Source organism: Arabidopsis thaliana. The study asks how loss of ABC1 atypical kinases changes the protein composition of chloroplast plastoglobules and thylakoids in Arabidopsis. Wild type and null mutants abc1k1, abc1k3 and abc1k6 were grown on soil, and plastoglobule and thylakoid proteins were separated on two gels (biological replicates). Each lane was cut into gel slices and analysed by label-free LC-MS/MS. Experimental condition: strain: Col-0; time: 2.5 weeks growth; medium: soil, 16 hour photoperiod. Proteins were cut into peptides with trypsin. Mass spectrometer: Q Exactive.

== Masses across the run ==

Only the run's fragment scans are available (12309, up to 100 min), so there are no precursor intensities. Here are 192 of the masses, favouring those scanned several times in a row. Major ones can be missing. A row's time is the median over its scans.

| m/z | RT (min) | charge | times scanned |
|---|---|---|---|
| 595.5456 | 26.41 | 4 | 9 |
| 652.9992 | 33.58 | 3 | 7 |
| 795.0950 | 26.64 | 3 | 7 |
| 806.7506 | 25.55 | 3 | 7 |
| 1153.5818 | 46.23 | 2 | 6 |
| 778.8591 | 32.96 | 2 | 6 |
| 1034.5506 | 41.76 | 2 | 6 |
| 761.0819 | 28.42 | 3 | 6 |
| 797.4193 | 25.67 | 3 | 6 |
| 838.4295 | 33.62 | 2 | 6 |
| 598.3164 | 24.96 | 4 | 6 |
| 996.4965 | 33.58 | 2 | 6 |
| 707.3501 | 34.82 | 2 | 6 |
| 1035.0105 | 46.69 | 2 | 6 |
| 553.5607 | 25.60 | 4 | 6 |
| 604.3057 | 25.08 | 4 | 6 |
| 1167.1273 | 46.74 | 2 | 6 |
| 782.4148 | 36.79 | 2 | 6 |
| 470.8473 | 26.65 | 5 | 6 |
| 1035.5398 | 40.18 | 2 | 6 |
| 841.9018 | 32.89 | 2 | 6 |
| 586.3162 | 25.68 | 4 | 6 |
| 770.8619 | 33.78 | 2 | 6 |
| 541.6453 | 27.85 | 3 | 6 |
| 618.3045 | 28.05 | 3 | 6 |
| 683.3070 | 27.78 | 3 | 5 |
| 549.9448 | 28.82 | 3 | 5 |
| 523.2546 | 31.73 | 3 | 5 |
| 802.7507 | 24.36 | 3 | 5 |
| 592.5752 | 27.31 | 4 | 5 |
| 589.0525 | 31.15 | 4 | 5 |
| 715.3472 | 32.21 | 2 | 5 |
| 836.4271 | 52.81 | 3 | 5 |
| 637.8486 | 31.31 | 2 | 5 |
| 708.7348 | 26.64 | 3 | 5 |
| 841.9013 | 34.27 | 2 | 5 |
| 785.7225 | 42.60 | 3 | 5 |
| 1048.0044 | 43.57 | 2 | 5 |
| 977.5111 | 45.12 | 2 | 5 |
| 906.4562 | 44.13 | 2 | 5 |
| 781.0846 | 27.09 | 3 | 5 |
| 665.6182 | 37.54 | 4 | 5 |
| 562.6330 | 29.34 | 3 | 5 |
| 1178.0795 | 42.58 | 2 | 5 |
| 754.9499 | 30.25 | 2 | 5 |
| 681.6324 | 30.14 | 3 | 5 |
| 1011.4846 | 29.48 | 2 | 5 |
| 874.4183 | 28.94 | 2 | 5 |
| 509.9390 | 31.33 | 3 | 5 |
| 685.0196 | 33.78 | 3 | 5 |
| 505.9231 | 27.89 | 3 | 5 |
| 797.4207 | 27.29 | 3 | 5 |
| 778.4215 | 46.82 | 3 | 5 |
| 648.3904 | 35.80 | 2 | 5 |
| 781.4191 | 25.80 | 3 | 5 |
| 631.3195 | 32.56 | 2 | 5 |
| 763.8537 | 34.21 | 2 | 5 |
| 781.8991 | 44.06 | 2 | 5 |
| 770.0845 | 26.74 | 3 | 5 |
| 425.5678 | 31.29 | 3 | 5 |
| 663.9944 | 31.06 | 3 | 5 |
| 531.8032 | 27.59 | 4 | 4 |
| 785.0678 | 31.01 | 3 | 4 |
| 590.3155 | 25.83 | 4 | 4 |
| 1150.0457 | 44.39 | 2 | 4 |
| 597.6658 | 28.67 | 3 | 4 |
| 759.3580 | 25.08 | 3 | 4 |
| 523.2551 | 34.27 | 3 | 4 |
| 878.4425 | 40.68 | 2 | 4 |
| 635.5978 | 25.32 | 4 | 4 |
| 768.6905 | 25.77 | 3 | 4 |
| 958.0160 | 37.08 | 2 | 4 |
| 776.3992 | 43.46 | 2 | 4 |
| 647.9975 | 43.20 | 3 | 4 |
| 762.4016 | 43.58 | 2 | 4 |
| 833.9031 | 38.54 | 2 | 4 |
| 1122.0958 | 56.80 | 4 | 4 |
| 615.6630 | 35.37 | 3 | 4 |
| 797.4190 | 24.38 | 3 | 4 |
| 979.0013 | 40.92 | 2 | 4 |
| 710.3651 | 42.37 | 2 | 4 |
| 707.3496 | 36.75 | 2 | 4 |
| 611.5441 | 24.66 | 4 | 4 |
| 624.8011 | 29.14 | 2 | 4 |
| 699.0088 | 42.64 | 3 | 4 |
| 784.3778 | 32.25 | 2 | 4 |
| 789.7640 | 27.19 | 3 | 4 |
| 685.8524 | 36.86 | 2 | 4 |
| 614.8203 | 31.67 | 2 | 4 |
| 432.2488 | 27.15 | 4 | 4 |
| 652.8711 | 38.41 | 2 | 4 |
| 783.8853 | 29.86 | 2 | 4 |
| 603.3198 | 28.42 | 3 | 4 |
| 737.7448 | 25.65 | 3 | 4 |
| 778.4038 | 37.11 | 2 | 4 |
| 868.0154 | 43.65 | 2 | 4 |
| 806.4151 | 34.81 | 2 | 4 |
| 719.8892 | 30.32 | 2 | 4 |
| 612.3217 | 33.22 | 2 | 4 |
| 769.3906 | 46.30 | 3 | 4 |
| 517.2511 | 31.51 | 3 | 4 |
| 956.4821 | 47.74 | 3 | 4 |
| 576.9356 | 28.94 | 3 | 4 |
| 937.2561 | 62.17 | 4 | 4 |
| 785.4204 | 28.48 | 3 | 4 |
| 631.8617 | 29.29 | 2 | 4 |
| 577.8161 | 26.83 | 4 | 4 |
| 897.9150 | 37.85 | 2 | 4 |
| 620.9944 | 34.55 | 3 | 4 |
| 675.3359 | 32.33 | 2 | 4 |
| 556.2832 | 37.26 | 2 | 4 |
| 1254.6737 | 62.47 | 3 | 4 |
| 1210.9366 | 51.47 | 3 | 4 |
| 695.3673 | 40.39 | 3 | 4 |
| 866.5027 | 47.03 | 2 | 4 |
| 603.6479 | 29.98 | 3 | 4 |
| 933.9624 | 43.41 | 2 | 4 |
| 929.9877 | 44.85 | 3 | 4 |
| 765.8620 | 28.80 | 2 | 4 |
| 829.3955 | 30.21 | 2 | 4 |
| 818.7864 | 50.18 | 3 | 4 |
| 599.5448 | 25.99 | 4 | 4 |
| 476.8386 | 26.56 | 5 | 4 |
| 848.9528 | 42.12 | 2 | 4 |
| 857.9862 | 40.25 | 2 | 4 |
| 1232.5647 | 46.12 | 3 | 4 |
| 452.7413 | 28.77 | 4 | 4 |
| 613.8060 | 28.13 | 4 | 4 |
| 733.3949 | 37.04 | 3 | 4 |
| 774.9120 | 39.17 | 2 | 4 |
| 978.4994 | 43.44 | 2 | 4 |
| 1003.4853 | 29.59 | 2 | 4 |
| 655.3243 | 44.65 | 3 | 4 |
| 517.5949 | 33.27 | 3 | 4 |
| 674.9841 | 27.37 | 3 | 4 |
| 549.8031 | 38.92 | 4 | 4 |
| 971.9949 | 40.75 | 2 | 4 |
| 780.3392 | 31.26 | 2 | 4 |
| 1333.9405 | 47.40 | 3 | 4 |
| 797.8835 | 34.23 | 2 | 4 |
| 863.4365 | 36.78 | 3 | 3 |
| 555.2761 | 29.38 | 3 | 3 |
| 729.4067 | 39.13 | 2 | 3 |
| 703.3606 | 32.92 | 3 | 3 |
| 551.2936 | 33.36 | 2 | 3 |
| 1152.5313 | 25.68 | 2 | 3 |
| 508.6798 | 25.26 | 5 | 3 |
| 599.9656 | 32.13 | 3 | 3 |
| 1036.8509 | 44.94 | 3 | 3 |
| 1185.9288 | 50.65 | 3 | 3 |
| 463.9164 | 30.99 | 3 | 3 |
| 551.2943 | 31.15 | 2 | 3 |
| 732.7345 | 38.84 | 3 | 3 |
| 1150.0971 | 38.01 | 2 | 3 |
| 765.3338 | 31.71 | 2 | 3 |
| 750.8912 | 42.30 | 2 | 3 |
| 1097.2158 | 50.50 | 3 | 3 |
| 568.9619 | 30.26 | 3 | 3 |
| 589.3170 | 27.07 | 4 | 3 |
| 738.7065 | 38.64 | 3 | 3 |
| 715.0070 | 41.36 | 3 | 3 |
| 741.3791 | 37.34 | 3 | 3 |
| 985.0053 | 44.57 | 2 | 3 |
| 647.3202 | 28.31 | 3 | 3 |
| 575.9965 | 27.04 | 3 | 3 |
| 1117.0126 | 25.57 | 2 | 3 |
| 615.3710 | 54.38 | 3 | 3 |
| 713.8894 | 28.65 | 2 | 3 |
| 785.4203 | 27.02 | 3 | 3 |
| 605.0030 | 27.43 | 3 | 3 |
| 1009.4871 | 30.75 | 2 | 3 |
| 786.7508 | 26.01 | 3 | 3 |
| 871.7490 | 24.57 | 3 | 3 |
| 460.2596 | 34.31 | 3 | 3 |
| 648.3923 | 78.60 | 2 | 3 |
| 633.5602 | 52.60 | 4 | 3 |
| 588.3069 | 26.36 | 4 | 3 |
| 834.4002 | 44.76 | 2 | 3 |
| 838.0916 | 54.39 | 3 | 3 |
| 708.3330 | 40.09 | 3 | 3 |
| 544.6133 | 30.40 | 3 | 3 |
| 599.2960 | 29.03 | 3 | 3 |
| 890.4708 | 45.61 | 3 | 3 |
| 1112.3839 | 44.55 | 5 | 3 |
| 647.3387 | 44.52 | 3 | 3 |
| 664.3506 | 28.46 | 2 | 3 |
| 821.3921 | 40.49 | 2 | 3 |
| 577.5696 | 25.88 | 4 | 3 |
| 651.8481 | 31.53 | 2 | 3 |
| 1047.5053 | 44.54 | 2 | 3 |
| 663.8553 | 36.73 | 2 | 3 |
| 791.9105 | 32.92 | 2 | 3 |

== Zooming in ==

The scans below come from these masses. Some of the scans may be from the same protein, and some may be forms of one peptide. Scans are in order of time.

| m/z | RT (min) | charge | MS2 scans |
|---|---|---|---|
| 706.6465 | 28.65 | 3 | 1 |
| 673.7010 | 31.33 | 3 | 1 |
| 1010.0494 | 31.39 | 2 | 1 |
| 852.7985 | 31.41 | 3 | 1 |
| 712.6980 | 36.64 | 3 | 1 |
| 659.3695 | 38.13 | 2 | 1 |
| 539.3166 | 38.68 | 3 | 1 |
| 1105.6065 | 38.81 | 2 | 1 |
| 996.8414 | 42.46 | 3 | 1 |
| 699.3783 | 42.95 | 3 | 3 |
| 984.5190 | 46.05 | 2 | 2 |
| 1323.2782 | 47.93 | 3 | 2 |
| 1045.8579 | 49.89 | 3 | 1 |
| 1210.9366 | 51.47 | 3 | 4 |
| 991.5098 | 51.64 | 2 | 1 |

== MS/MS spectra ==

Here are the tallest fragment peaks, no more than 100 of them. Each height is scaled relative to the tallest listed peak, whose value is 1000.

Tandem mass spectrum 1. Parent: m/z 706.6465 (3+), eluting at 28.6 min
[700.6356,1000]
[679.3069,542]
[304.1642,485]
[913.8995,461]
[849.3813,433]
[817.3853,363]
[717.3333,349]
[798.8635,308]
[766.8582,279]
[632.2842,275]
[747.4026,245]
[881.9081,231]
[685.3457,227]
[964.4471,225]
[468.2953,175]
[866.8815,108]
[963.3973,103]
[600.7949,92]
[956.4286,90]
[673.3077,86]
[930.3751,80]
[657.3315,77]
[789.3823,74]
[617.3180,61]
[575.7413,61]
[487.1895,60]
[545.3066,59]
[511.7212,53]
Peak labels: 304.1642 is y2 | 575.7413 is y9++ | 632.2842 is y10++ | 717.3333 is y12++ | 798.8635 is y13++ | 849.3813 is y14++ | 913.8995 is y15++ | 930.3751 is y8-CH4SO | 673.3077 is y11-NH3++ | 766.8582 is y13-CH4SO++ | 963.3973 is b16-H2O++ | 700.6356 is precursor-H2O+++
Candidate sequences: {"QYETM[Dioxidation]AVLRPDM[Oxidation]SEDER": 0.40}

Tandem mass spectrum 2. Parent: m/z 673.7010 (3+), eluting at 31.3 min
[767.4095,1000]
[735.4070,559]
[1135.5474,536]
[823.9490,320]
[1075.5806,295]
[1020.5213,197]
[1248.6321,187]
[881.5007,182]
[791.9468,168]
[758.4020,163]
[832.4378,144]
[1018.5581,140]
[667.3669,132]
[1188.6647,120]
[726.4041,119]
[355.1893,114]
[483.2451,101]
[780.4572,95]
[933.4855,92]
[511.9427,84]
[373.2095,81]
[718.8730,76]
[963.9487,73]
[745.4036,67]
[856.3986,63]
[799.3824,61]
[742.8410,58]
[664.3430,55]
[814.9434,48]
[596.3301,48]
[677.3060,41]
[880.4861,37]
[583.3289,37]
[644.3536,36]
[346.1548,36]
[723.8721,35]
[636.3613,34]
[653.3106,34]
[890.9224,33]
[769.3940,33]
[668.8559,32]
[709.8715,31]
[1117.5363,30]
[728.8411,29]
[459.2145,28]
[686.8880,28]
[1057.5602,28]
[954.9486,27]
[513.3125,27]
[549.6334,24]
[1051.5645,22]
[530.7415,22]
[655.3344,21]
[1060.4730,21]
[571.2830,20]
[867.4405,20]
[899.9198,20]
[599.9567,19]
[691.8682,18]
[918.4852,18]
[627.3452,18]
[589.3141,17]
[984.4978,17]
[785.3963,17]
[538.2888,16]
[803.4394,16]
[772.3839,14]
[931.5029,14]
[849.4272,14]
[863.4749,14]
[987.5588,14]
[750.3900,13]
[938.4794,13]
Peak labels: 483.2451 is y4 | 596.3301 is y5 | 667.3669 is y6 | 780.4572 is y7 | 881.5007 is y8 | 1018.5581 is y9 | 1075.5806 is y10 | 538.2888 is y10++ | 1188.6647 is y11 | 718.8730 is y13++ | 767.4095 is y14++ | 823.9490 is y15++ | 880.4861 is y16++ | 373.2095 is b4 | 1057.5602 is y10-H2O | 709.8715 is y13-H2O++ | 735.4070 is y14-CH4SO++ | 758.4020 is y14-H2O++ | 791.9468 is y15-CH4SO++ | 814.9434 is y15-H2O++ | 653.3106 is internal-PTM[Oxidation]IGH
Candidate sequences: {"ASTIIPTM[Oxidation]IGHTIAIHNGR": 0.99}

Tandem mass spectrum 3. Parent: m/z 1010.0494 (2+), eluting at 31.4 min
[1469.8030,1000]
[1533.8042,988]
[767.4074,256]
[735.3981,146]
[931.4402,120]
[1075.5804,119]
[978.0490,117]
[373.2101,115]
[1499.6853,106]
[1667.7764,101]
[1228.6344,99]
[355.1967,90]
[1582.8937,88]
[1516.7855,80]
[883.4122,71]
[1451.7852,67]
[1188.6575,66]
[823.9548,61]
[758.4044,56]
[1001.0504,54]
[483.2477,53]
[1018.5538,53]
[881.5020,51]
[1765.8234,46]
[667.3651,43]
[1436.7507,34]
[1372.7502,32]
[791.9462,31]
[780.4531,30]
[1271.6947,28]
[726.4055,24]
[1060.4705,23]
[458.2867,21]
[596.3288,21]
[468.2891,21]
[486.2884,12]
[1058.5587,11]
Same neutral mass as scan 2, in a different charge state and at about the same time. The peaks in common include that scan's y6, y7, y8, y9, y10, y11, y14++ and y15++.
Peak labels: 483.2477 is y4 | 596.3288 is y5 | 667.3651 is y6 | 780.4531 is y7 | 881.5020 is y8 | 1018.5538 is y9 | 1075.5804 is y10 | 1188.6575 is y11 | 1436.7507 is y13 | 1533.8042 is y14 | 767.4074 is y14++ | 823.9548 is y15++ | 373.2101 is b4 | 486.2884 is b5 | 1058.5587 is y10-NH3 | 1372.7502 is y13-CH4SO | 1469.8030 is y14-CH4SO | 1516.7855 is y14-NH3 | 758.4044 is y14-H2O++ | 1582.8937 is y15-CH4SO | 791.9462 is y15-CH4SO++ | 355.1967 is b4-H2O | 468.2891 is b5-H2O | 978.0490 is precursor-CH4SO++ | 1001.0504 is precursor-H2O++
Candidate sequences: {"ASTIIPTM[Oxidation]IGHTIAIHNGR": 0.99}

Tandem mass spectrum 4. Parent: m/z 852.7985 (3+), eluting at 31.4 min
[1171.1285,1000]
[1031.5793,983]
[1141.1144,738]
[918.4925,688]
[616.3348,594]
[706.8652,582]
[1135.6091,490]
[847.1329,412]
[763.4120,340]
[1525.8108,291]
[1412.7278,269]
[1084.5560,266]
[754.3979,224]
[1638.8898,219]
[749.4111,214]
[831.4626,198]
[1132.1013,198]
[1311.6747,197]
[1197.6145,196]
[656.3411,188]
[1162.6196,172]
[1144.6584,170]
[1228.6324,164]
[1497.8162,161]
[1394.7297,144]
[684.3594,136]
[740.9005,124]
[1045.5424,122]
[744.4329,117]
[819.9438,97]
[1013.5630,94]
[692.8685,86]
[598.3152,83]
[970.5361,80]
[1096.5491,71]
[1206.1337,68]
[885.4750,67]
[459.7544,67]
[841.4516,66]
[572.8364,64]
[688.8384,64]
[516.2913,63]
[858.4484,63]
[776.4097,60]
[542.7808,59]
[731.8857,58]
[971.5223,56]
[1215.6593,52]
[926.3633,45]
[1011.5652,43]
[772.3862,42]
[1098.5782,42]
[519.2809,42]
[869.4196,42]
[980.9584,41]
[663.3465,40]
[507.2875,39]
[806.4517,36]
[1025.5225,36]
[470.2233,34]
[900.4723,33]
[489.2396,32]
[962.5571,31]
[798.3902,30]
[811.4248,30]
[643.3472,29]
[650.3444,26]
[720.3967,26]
Peak labels: nothing assigned
Candidate sequences: no confident match

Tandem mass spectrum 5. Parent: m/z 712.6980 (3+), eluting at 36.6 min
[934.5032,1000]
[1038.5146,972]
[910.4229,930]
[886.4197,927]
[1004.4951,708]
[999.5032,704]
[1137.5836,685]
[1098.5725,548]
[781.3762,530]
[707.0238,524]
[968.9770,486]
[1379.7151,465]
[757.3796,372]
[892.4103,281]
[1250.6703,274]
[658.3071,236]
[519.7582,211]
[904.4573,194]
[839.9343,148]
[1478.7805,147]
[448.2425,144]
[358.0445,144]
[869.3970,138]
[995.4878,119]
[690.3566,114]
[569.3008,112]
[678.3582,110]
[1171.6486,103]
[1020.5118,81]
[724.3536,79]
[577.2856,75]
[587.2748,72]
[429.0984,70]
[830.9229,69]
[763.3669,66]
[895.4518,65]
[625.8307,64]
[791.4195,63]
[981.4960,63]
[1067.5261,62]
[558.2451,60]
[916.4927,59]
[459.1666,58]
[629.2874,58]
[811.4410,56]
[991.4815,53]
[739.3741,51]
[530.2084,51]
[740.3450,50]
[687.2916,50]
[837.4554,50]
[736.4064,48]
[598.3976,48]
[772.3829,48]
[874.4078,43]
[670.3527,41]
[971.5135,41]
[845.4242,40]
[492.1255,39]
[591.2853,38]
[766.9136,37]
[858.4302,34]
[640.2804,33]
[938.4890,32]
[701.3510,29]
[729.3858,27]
Peak labels: 448.2425 is y4 | 577.2856 is y5 | 724.3536 is y6 | 781.3762 is y7 | 910.4229 is y8 | 1038.5146 is y9 | 519.7582 is y9++ | 1137.5836 is y10 | 569.3008 is y10++ | 1250.6703 is y11 | 1379.7151 is y12 | 690.3566 is y12++ | 1478.7805 is y13 | 839.9343 is y15++ | 904.4573 is y16++ | 968.9770 is y17++ | 1004.4951 is y18++ | 587.2748 is b5 | 658.3071 is b6 | 757.3796 is b7 | 886.4197 is b8 | 999.5032 is b9 | 1098.5725 is b10 | 678.3582 is b12++ | 895.4518 is b16++ | 995.4878 is b18++ | 763.3669 is y7-H2O | 892.4103 is y8-H2O | 1020.5118 is y9-H2O | 830.9229 is y15-H2O++ | 740.3450 is b7-NH3 | 869.3970 is b8-NH3 | 981.4960 is b9-H2O | 729.3858 is a7 | 858.4302 is a8 | 971.5135 is a9 | 707.0238 is precursor-NH3+++
Candidate sequences: {"KAEEEAVEIVKEGFETAEK": 0.99}

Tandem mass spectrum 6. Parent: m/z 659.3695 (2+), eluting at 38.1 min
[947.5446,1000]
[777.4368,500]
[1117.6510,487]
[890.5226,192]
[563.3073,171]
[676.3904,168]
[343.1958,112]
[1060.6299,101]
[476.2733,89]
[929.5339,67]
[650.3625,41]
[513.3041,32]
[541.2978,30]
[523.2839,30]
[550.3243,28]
Peak labels: 476.2733 is y4 | 563.3073 is y5 | 676.3904 is y6 | 777.4368 is y7 | 890.5226 is y8 | 947.5446 is y9 | 1060.6299 is y10 | 1117.6510 is y11 | 541.2978 is b6 | 929.5339 is y9-H2O | 550.3243 is y11-H2O++ | 523.2839 is b6-H2O | 513.3041 is a6 | 650.3625 is precursor-H2O++
Candidate sequences: {"AEGLGLTLSSLEK": 0.99}

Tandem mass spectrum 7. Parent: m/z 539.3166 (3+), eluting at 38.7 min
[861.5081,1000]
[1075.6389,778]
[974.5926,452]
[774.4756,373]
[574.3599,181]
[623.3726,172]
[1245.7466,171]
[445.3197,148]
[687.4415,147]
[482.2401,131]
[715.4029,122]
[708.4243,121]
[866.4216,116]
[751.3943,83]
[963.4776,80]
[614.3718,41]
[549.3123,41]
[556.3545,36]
Compared with scan 6, this peptide measures about 298.20 Da heavier. Shifted by that mass: that scan's y4 to 774.4756 (y6 here), y5 to 861.5081 (y7 here), y6 to 974.5926 (y8 here), y7 to 1075.6389 (y9 here), y9 to 1245.7466 (y11 here).
Peak labels: 445.3197 is y3 | 574.3599 is y4 | 687.4415 is y5 | 774.4756 is y6 | 861.5081 is y7 | 974.5926 is y8 | 1075.6389 is y9 | 1245.7466 is y11 | 623.3726 is y11++ | 708.4243 is y13++ | 556.3545 is y4-H2O | 614.3718 is y11-H2O++
Candidate sequences: {"AEGLGLTLSSLEK[Carbamidomethyl]LK": 0.65, "AEGLGLTLSSLEKLK[Carbamidomethyl]": 0.05}

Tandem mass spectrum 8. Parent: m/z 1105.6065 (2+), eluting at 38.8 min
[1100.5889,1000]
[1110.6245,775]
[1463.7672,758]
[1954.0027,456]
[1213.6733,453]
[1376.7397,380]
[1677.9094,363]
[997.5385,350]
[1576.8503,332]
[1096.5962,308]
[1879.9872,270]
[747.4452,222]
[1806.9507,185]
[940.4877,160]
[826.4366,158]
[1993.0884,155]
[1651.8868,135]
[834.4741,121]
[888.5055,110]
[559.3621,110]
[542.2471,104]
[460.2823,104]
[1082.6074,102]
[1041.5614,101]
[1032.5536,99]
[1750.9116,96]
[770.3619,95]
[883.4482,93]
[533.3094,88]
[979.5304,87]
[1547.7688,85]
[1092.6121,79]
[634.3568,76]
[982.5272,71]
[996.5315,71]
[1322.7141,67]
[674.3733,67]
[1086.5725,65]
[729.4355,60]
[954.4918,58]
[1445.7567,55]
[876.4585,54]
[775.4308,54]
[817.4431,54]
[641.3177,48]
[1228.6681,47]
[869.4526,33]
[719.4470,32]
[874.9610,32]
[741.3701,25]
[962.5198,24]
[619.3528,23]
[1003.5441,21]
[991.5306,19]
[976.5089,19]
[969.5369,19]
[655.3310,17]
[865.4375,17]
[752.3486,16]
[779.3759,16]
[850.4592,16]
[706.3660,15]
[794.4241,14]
Peak labels: 460.2823 is y4 | 674.3733 is y6 | 775.4308 is y7 | 888.5055 is y8 | 1003.5441 is y9 | 1100.5889 is y10 | 1213.6733 is y11 | 1376.7397 is y12 | 1463.7672 is y13 | 1576.8503 is y14 | 1677.9094 is y15 | 1806.9507 is y16 | 1954.0027 is y17 | 1041.5614 is y18++ | 533.3094 is b4 | 634.3568 is b5 | 747.4452 is b6 | 834.4741 is b7 | 997.5385 is b8 | 1110.6245 is b9 | 1322.7141 is b11 | 1651.8868 is b14 | 826.4366 is b14++ | 1750.9116 is b15 | 1879.9872 is b16 | 940.4877 is b16++ | 1993.0884 is b17 | 1032.5536 is b18++ | 1445.7567 is y13-H2O | 729.4355 is b6-H2O | 817.4431 is b7-NH3 | 979.5304 is b8-H2O | 1092.6121 is b9-H2O | 719.4470 is a6 | 1096.5962 is precursor-H2O++ | 542.2471 is internal-PDLTD | 641.3177 is internal-PDLTDV
Candidate sequences: {"KKFETLSYLPDLTDVELAK": 0.99}

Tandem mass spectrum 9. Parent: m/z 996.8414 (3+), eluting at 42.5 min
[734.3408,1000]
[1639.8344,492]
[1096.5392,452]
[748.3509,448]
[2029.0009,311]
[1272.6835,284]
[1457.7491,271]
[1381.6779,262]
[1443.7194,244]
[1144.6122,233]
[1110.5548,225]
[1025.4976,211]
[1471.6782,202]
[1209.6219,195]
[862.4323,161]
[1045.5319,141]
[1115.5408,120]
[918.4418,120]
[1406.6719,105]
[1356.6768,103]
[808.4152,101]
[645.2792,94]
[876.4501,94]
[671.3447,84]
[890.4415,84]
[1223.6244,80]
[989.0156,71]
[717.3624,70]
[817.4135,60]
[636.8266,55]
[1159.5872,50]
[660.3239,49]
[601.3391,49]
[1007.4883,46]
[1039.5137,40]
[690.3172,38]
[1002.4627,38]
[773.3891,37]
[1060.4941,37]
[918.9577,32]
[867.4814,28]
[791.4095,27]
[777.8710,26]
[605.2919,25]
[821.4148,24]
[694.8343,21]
Peak labels: 734.3408 is y7 | 862.4323 is y8 | 1025.4976 is y9 | 1096.5392 is y10 | 1209.6219 is y11 | 1356.6768 is y12 | 1443.7194 is y13 | 1381.6779 is y24++ | 660.3239 is b6 | 1045.5319 is b9 | 1144.6122 is b10 | 1272.6835 is b11 | 636.8266 is b11++ | 773.3891 is b13++ | 890.4415 is b15++ | 1007.4883 is y9-H2O
Candidate sequences: {"IIGFDNTRQVQC[Carbamidomethyl]ISFIAYKPPSFTDA": 0.90}

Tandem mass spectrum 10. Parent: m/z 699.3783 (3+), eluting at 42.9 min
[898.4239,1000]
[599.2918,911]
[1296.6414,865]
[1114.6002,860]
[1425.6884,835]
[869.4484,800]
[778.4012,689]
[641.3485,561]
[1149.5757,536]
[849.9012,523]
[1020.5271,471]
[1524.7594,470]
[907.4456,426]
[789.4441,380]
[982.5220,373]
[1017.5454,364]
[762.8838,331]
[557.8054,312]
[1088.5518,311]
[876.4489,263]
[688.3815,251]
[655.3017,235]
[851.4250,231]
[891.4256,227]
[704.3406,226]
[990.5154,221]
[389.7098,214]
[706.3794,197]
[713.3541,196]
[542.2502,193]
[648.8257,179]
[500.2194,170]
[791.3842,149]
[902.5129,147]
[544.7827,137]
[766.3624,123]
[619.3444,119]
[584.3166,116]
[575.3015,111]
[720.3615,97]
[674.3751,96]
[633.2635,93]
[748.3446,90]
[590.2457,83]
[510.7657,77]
Peak labels: nothing assigned
Candidate sequences: not identified

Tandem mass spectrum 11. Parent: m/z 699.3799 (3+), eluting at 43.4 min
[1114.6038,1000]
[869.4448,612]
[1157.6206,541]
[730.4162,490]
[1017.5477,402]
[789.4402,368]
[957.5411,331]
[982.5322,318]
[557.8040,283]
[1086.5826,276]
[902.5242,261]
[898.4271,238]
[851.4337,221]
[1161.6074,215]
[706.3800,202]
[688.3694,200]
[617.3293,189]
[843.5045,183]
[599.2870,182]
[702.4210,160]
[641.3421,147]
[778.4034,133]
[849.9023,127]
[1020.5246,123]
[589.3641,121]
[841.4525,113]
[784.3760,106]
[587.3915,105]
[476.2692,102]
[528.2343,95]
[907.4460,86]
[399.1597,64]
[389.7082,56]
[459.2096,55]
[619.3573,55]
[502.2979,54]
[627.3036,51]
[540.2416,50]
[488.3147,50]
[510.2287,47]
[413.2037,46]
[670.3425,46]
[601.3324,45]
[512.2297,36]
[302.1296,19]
Peak labels: nothing assigned
Candidate sequences: not identified

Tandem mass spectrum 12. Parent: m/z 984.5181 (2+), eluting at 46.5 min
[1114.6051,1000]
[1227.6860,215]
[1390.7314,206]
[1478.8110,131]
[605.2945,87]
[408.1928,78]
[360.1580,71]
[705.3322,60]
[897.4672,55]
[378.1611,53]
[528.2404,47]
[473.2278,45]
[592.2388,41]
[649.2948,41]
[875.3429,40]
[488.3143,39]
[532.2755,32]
Peak labels: nothing assigned
Candidate sequences: no reliable match

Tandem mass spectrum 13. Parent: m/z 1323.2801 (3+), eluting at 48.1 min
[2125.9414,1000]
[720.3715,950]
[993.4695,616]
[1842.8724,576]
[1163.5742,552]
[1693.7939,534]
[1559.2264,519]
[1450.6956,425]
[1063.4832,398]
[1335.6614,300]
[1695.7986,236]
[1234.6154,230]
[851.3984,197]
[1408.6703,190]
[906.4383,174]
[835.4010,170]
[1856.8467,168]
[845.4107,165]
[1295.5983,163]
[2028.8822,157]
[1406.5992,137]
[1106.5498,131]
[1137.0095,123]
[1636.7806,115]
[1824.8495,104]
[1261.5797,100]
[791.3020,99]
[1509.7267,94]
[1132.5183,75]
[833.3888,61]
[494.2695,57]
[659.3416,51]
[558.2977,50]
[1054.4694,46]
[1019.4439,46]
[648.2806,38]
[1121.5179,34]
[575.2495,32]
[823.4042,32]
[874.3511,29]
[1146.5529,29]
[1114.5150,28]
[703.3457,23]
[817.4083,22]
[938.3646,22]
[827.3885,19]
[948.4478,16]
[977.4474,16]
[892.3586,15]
Peak labels: 494.2695 is y4 | 720.3715 is y6 | 835.4010 is y7 | 906.4383 is y8 | 993.4695 is y9 | 1106.5498 is y10 | 1163.5742 is y11 | 1234.6154 is y12 | 1335.6614 is y13 | 1450.6956 is y14 | 1636.7806 is y15 | 1693.7939 is y16 | 1856.8467 is y17 | 2028.8822 is y19 | 2125.9414 is y20 | 1063.4832 is y20++ | 1137.0095 is y21++ | 1559.2264 is y29++ | 851.3984 is b8 | 948.4478 is b9 | 1132.5183 is b11 | 1295.5983 is b12 | 1408.6703 is b13 | 1509.7267 is b14 | 1695.7986 is b16 | 1842.8724 is b17 | 703.3457 is y6-NH3 | 1146.5529 is y11-NH3 | 659.3416 is y13-H2O++ | 977.4474 is y18-H2O++ | 1054.4694 is y20-H2O++ | 833.3888 is b8-H2O | 1114.5150 is b11-H2O | 1824.8495 is b17-H2O | 823.4042 is a8 | 558.2977 is internal-PPSYL
Candidate sequences: {"YLGPFSGEPPSYLTGEFPGDYGWDTAGLSADPETFAR": 0.99}

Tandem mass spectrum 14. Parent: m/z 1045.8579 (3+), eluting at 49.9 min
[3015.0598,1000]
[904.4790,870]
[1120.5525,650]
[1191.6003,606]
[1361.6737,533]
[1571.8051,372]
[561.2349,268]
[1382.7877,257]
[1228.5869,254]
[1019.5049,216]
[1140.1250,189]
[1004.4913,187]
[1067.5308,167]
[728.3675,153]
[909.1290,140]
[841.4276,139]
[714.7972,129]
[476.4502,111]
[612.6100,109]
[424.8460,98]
Peak labels: 904.4790 is y8 | 1019.5049 is y9 | 1120.5525 is y10 | 1191.6003 is y11 | 1361.6737 is y13 | 841.4276 is b8 | 1004.4913 is b9
Candidate sequences: {"LGEAEDLLYPGGSFDPLGLATDPEAFAELK": 0.90}

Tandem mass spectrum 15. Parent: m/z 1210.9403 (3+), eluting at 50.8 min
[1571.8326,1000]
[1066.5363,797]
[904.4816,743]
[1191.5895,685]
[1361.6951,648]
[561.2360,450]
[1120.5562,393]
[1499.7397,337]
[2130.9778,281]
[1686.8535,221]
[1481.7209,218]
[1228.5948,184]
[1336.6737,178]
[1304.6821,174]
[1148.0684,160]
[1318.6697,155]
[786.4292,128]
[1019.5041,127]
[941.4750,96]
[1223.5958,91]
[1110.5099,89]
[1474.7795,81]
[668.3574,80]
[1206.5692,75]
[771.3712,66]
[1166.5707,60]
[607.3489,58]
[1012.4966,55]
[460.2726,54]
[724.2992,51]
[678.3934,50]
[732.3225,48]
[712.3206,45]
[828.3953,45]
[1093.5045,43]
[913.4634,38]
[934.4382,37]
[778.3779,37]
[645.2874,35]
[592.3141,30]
Relative to scan 14, this peptide measures about 495.25 Da heavier. The peaks in common include scan 14's y8, y9, y10, y11 and y13. Shifted by that mass: that scan's b8 to 1336.6737 (b14 here), b9 to 1499.7397 (b15 here).
Peak labels: 460.2726 is y4 | 607.3489 is y5 | 678.3934 is y6 | 904.4816 is y8 | 1019.5041 is y9 | 1120.5562 is y10 | 1191.5895 is y11 | 1304.6821 is y12 | 1361.6951 is y13 | 1474.7795 is y14 | 1571.8326 is y15 | 786.4292 is y15++ | 1686.8535 is y16 | 1066.5363 is y21++ | 1148.0684 is y22++ | 1318.6697 is y25++ | 1110.5099 is b12 | 1223.5958 is b13 | 1336.6737 is b14 | 1499.7397 is b15 | 592.3141 is b7-NH3 | 778.3779 is b9-NH3 | 1206.5692 is b13-NH3 | 1481.7209 is b15-H2O | 561.2360 is internal-PGGSFD | 645.2874 is internal-PEAFAE
Candidate sequences: {"VAGNGPLGEAEDLLYPGGSFDPLGLATDPEAFAELK": 0.90}

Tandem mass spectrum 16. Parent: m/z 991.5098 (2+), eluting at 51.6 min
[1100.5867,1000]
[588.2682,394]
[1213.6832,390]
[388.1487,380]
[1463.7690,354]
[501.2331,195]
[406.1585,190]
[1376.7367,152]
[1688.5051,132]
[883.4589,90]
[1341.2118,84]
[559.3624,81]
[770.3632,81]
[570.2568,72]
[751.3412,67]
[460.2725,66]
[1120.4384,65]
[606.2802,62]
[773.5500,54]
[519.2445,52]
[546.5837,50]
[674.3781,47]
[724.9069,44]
Peak labels: 460.2725 is y4 | 674.3781 is y6 | 1100.5867 is y10 | 1213.6832 is y11 | 1376.7367 is y12 | 1463.7690 is y13 | 406.1585 is b3 | 519.2445 is b4 | 606.2802 is b5 | 388.1487 is b3-H2O | 501.2331 is b4-H2O | 588.2682 is b5-H2O | 751.3412 is b6-H2O
Candidate sequences: {"[Formyl]-FETLSYLPDLTDVELAK": 0.30, "FET[Formyl]LSYLPDLTDVELAK": 0.05}

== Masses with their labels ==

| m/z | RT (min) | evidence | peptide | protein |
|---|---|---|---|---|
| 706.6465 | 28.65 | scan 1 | QYETM[Dioxidation]AVLRPDM[Oxidation]SEDER (only a guess) | RPS6, if the peptide is right |
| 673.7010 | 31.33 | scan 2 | ASTIIPTM[Oxidation]IGHTIAIHNGR | rps19 |
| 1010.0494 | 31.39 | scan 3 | ASTIIPTM[Oxidation]IGHTIAIHNGR | rps19 |
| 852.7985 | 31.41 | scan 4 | unassigned | - |
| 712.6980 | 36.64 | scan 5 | KAEEEAVEIVKEGFETAEK | YCF37 (A0A178VUP0) |
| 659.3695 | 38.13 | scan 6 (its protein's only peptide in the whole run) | AEGLGLTLSSLEK | RIQ2 (rests on one peptide) |
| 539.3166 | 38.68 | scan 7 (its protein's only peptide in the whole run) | AEGLGLTLSSLEK[Carbamidomethyl]LK (uncertain) | RIQ2, if the peptide is right (rests on one peptide) |
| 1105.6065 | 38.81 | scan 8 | KKFETLSYLPDLTDVELAK | RBCS-1B |
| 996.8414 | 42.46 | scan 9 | IIGFDNTRQVQC[Carbamidomethyl]ISFIAYKPPSFTDA | RBCS-1B |
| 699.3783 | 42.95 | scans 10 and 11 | unassigned | - |
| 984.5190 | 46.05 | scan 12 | unassigned | - |
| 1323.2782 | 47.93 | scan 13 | YLGPFSGEPPSYLTGEFPGDYGWDTAGLSADPETFAR | a variant or close relative of LHCB1.1 |
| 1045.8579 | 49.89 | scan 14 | LGEAEDLLYPGGSFDPLGLATDPEAFAELK | LHCB1.1 (or a close relative) |
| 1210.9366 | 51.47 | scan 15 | VAGNGPLGEAEDLLYPGGSFDPLGLATDPEAFAELK | LHCB1.1 (or a close relative) |
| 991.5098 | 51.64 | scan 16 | [Formyl]-FETLSYLPDLTDVELAK (only a guess) | RBCS-1B, if the peptide is right |

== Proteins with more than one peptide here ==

- Scans 8 and 9: 2 peptides of Ribulose bisphosphate carboxylase small subunit 1B, chloroplastic (RBCS-1B, P10796). These scans cover residues 65-83 and 156-181 of its 181 residues. Scan 16 may belong here too.
- Scans 13, 14 and 15: 3 peptides of Chlorophyll a-b binding protein 2, chloroplastic (LHCB1.1, P0CJ48) or of its close relatives.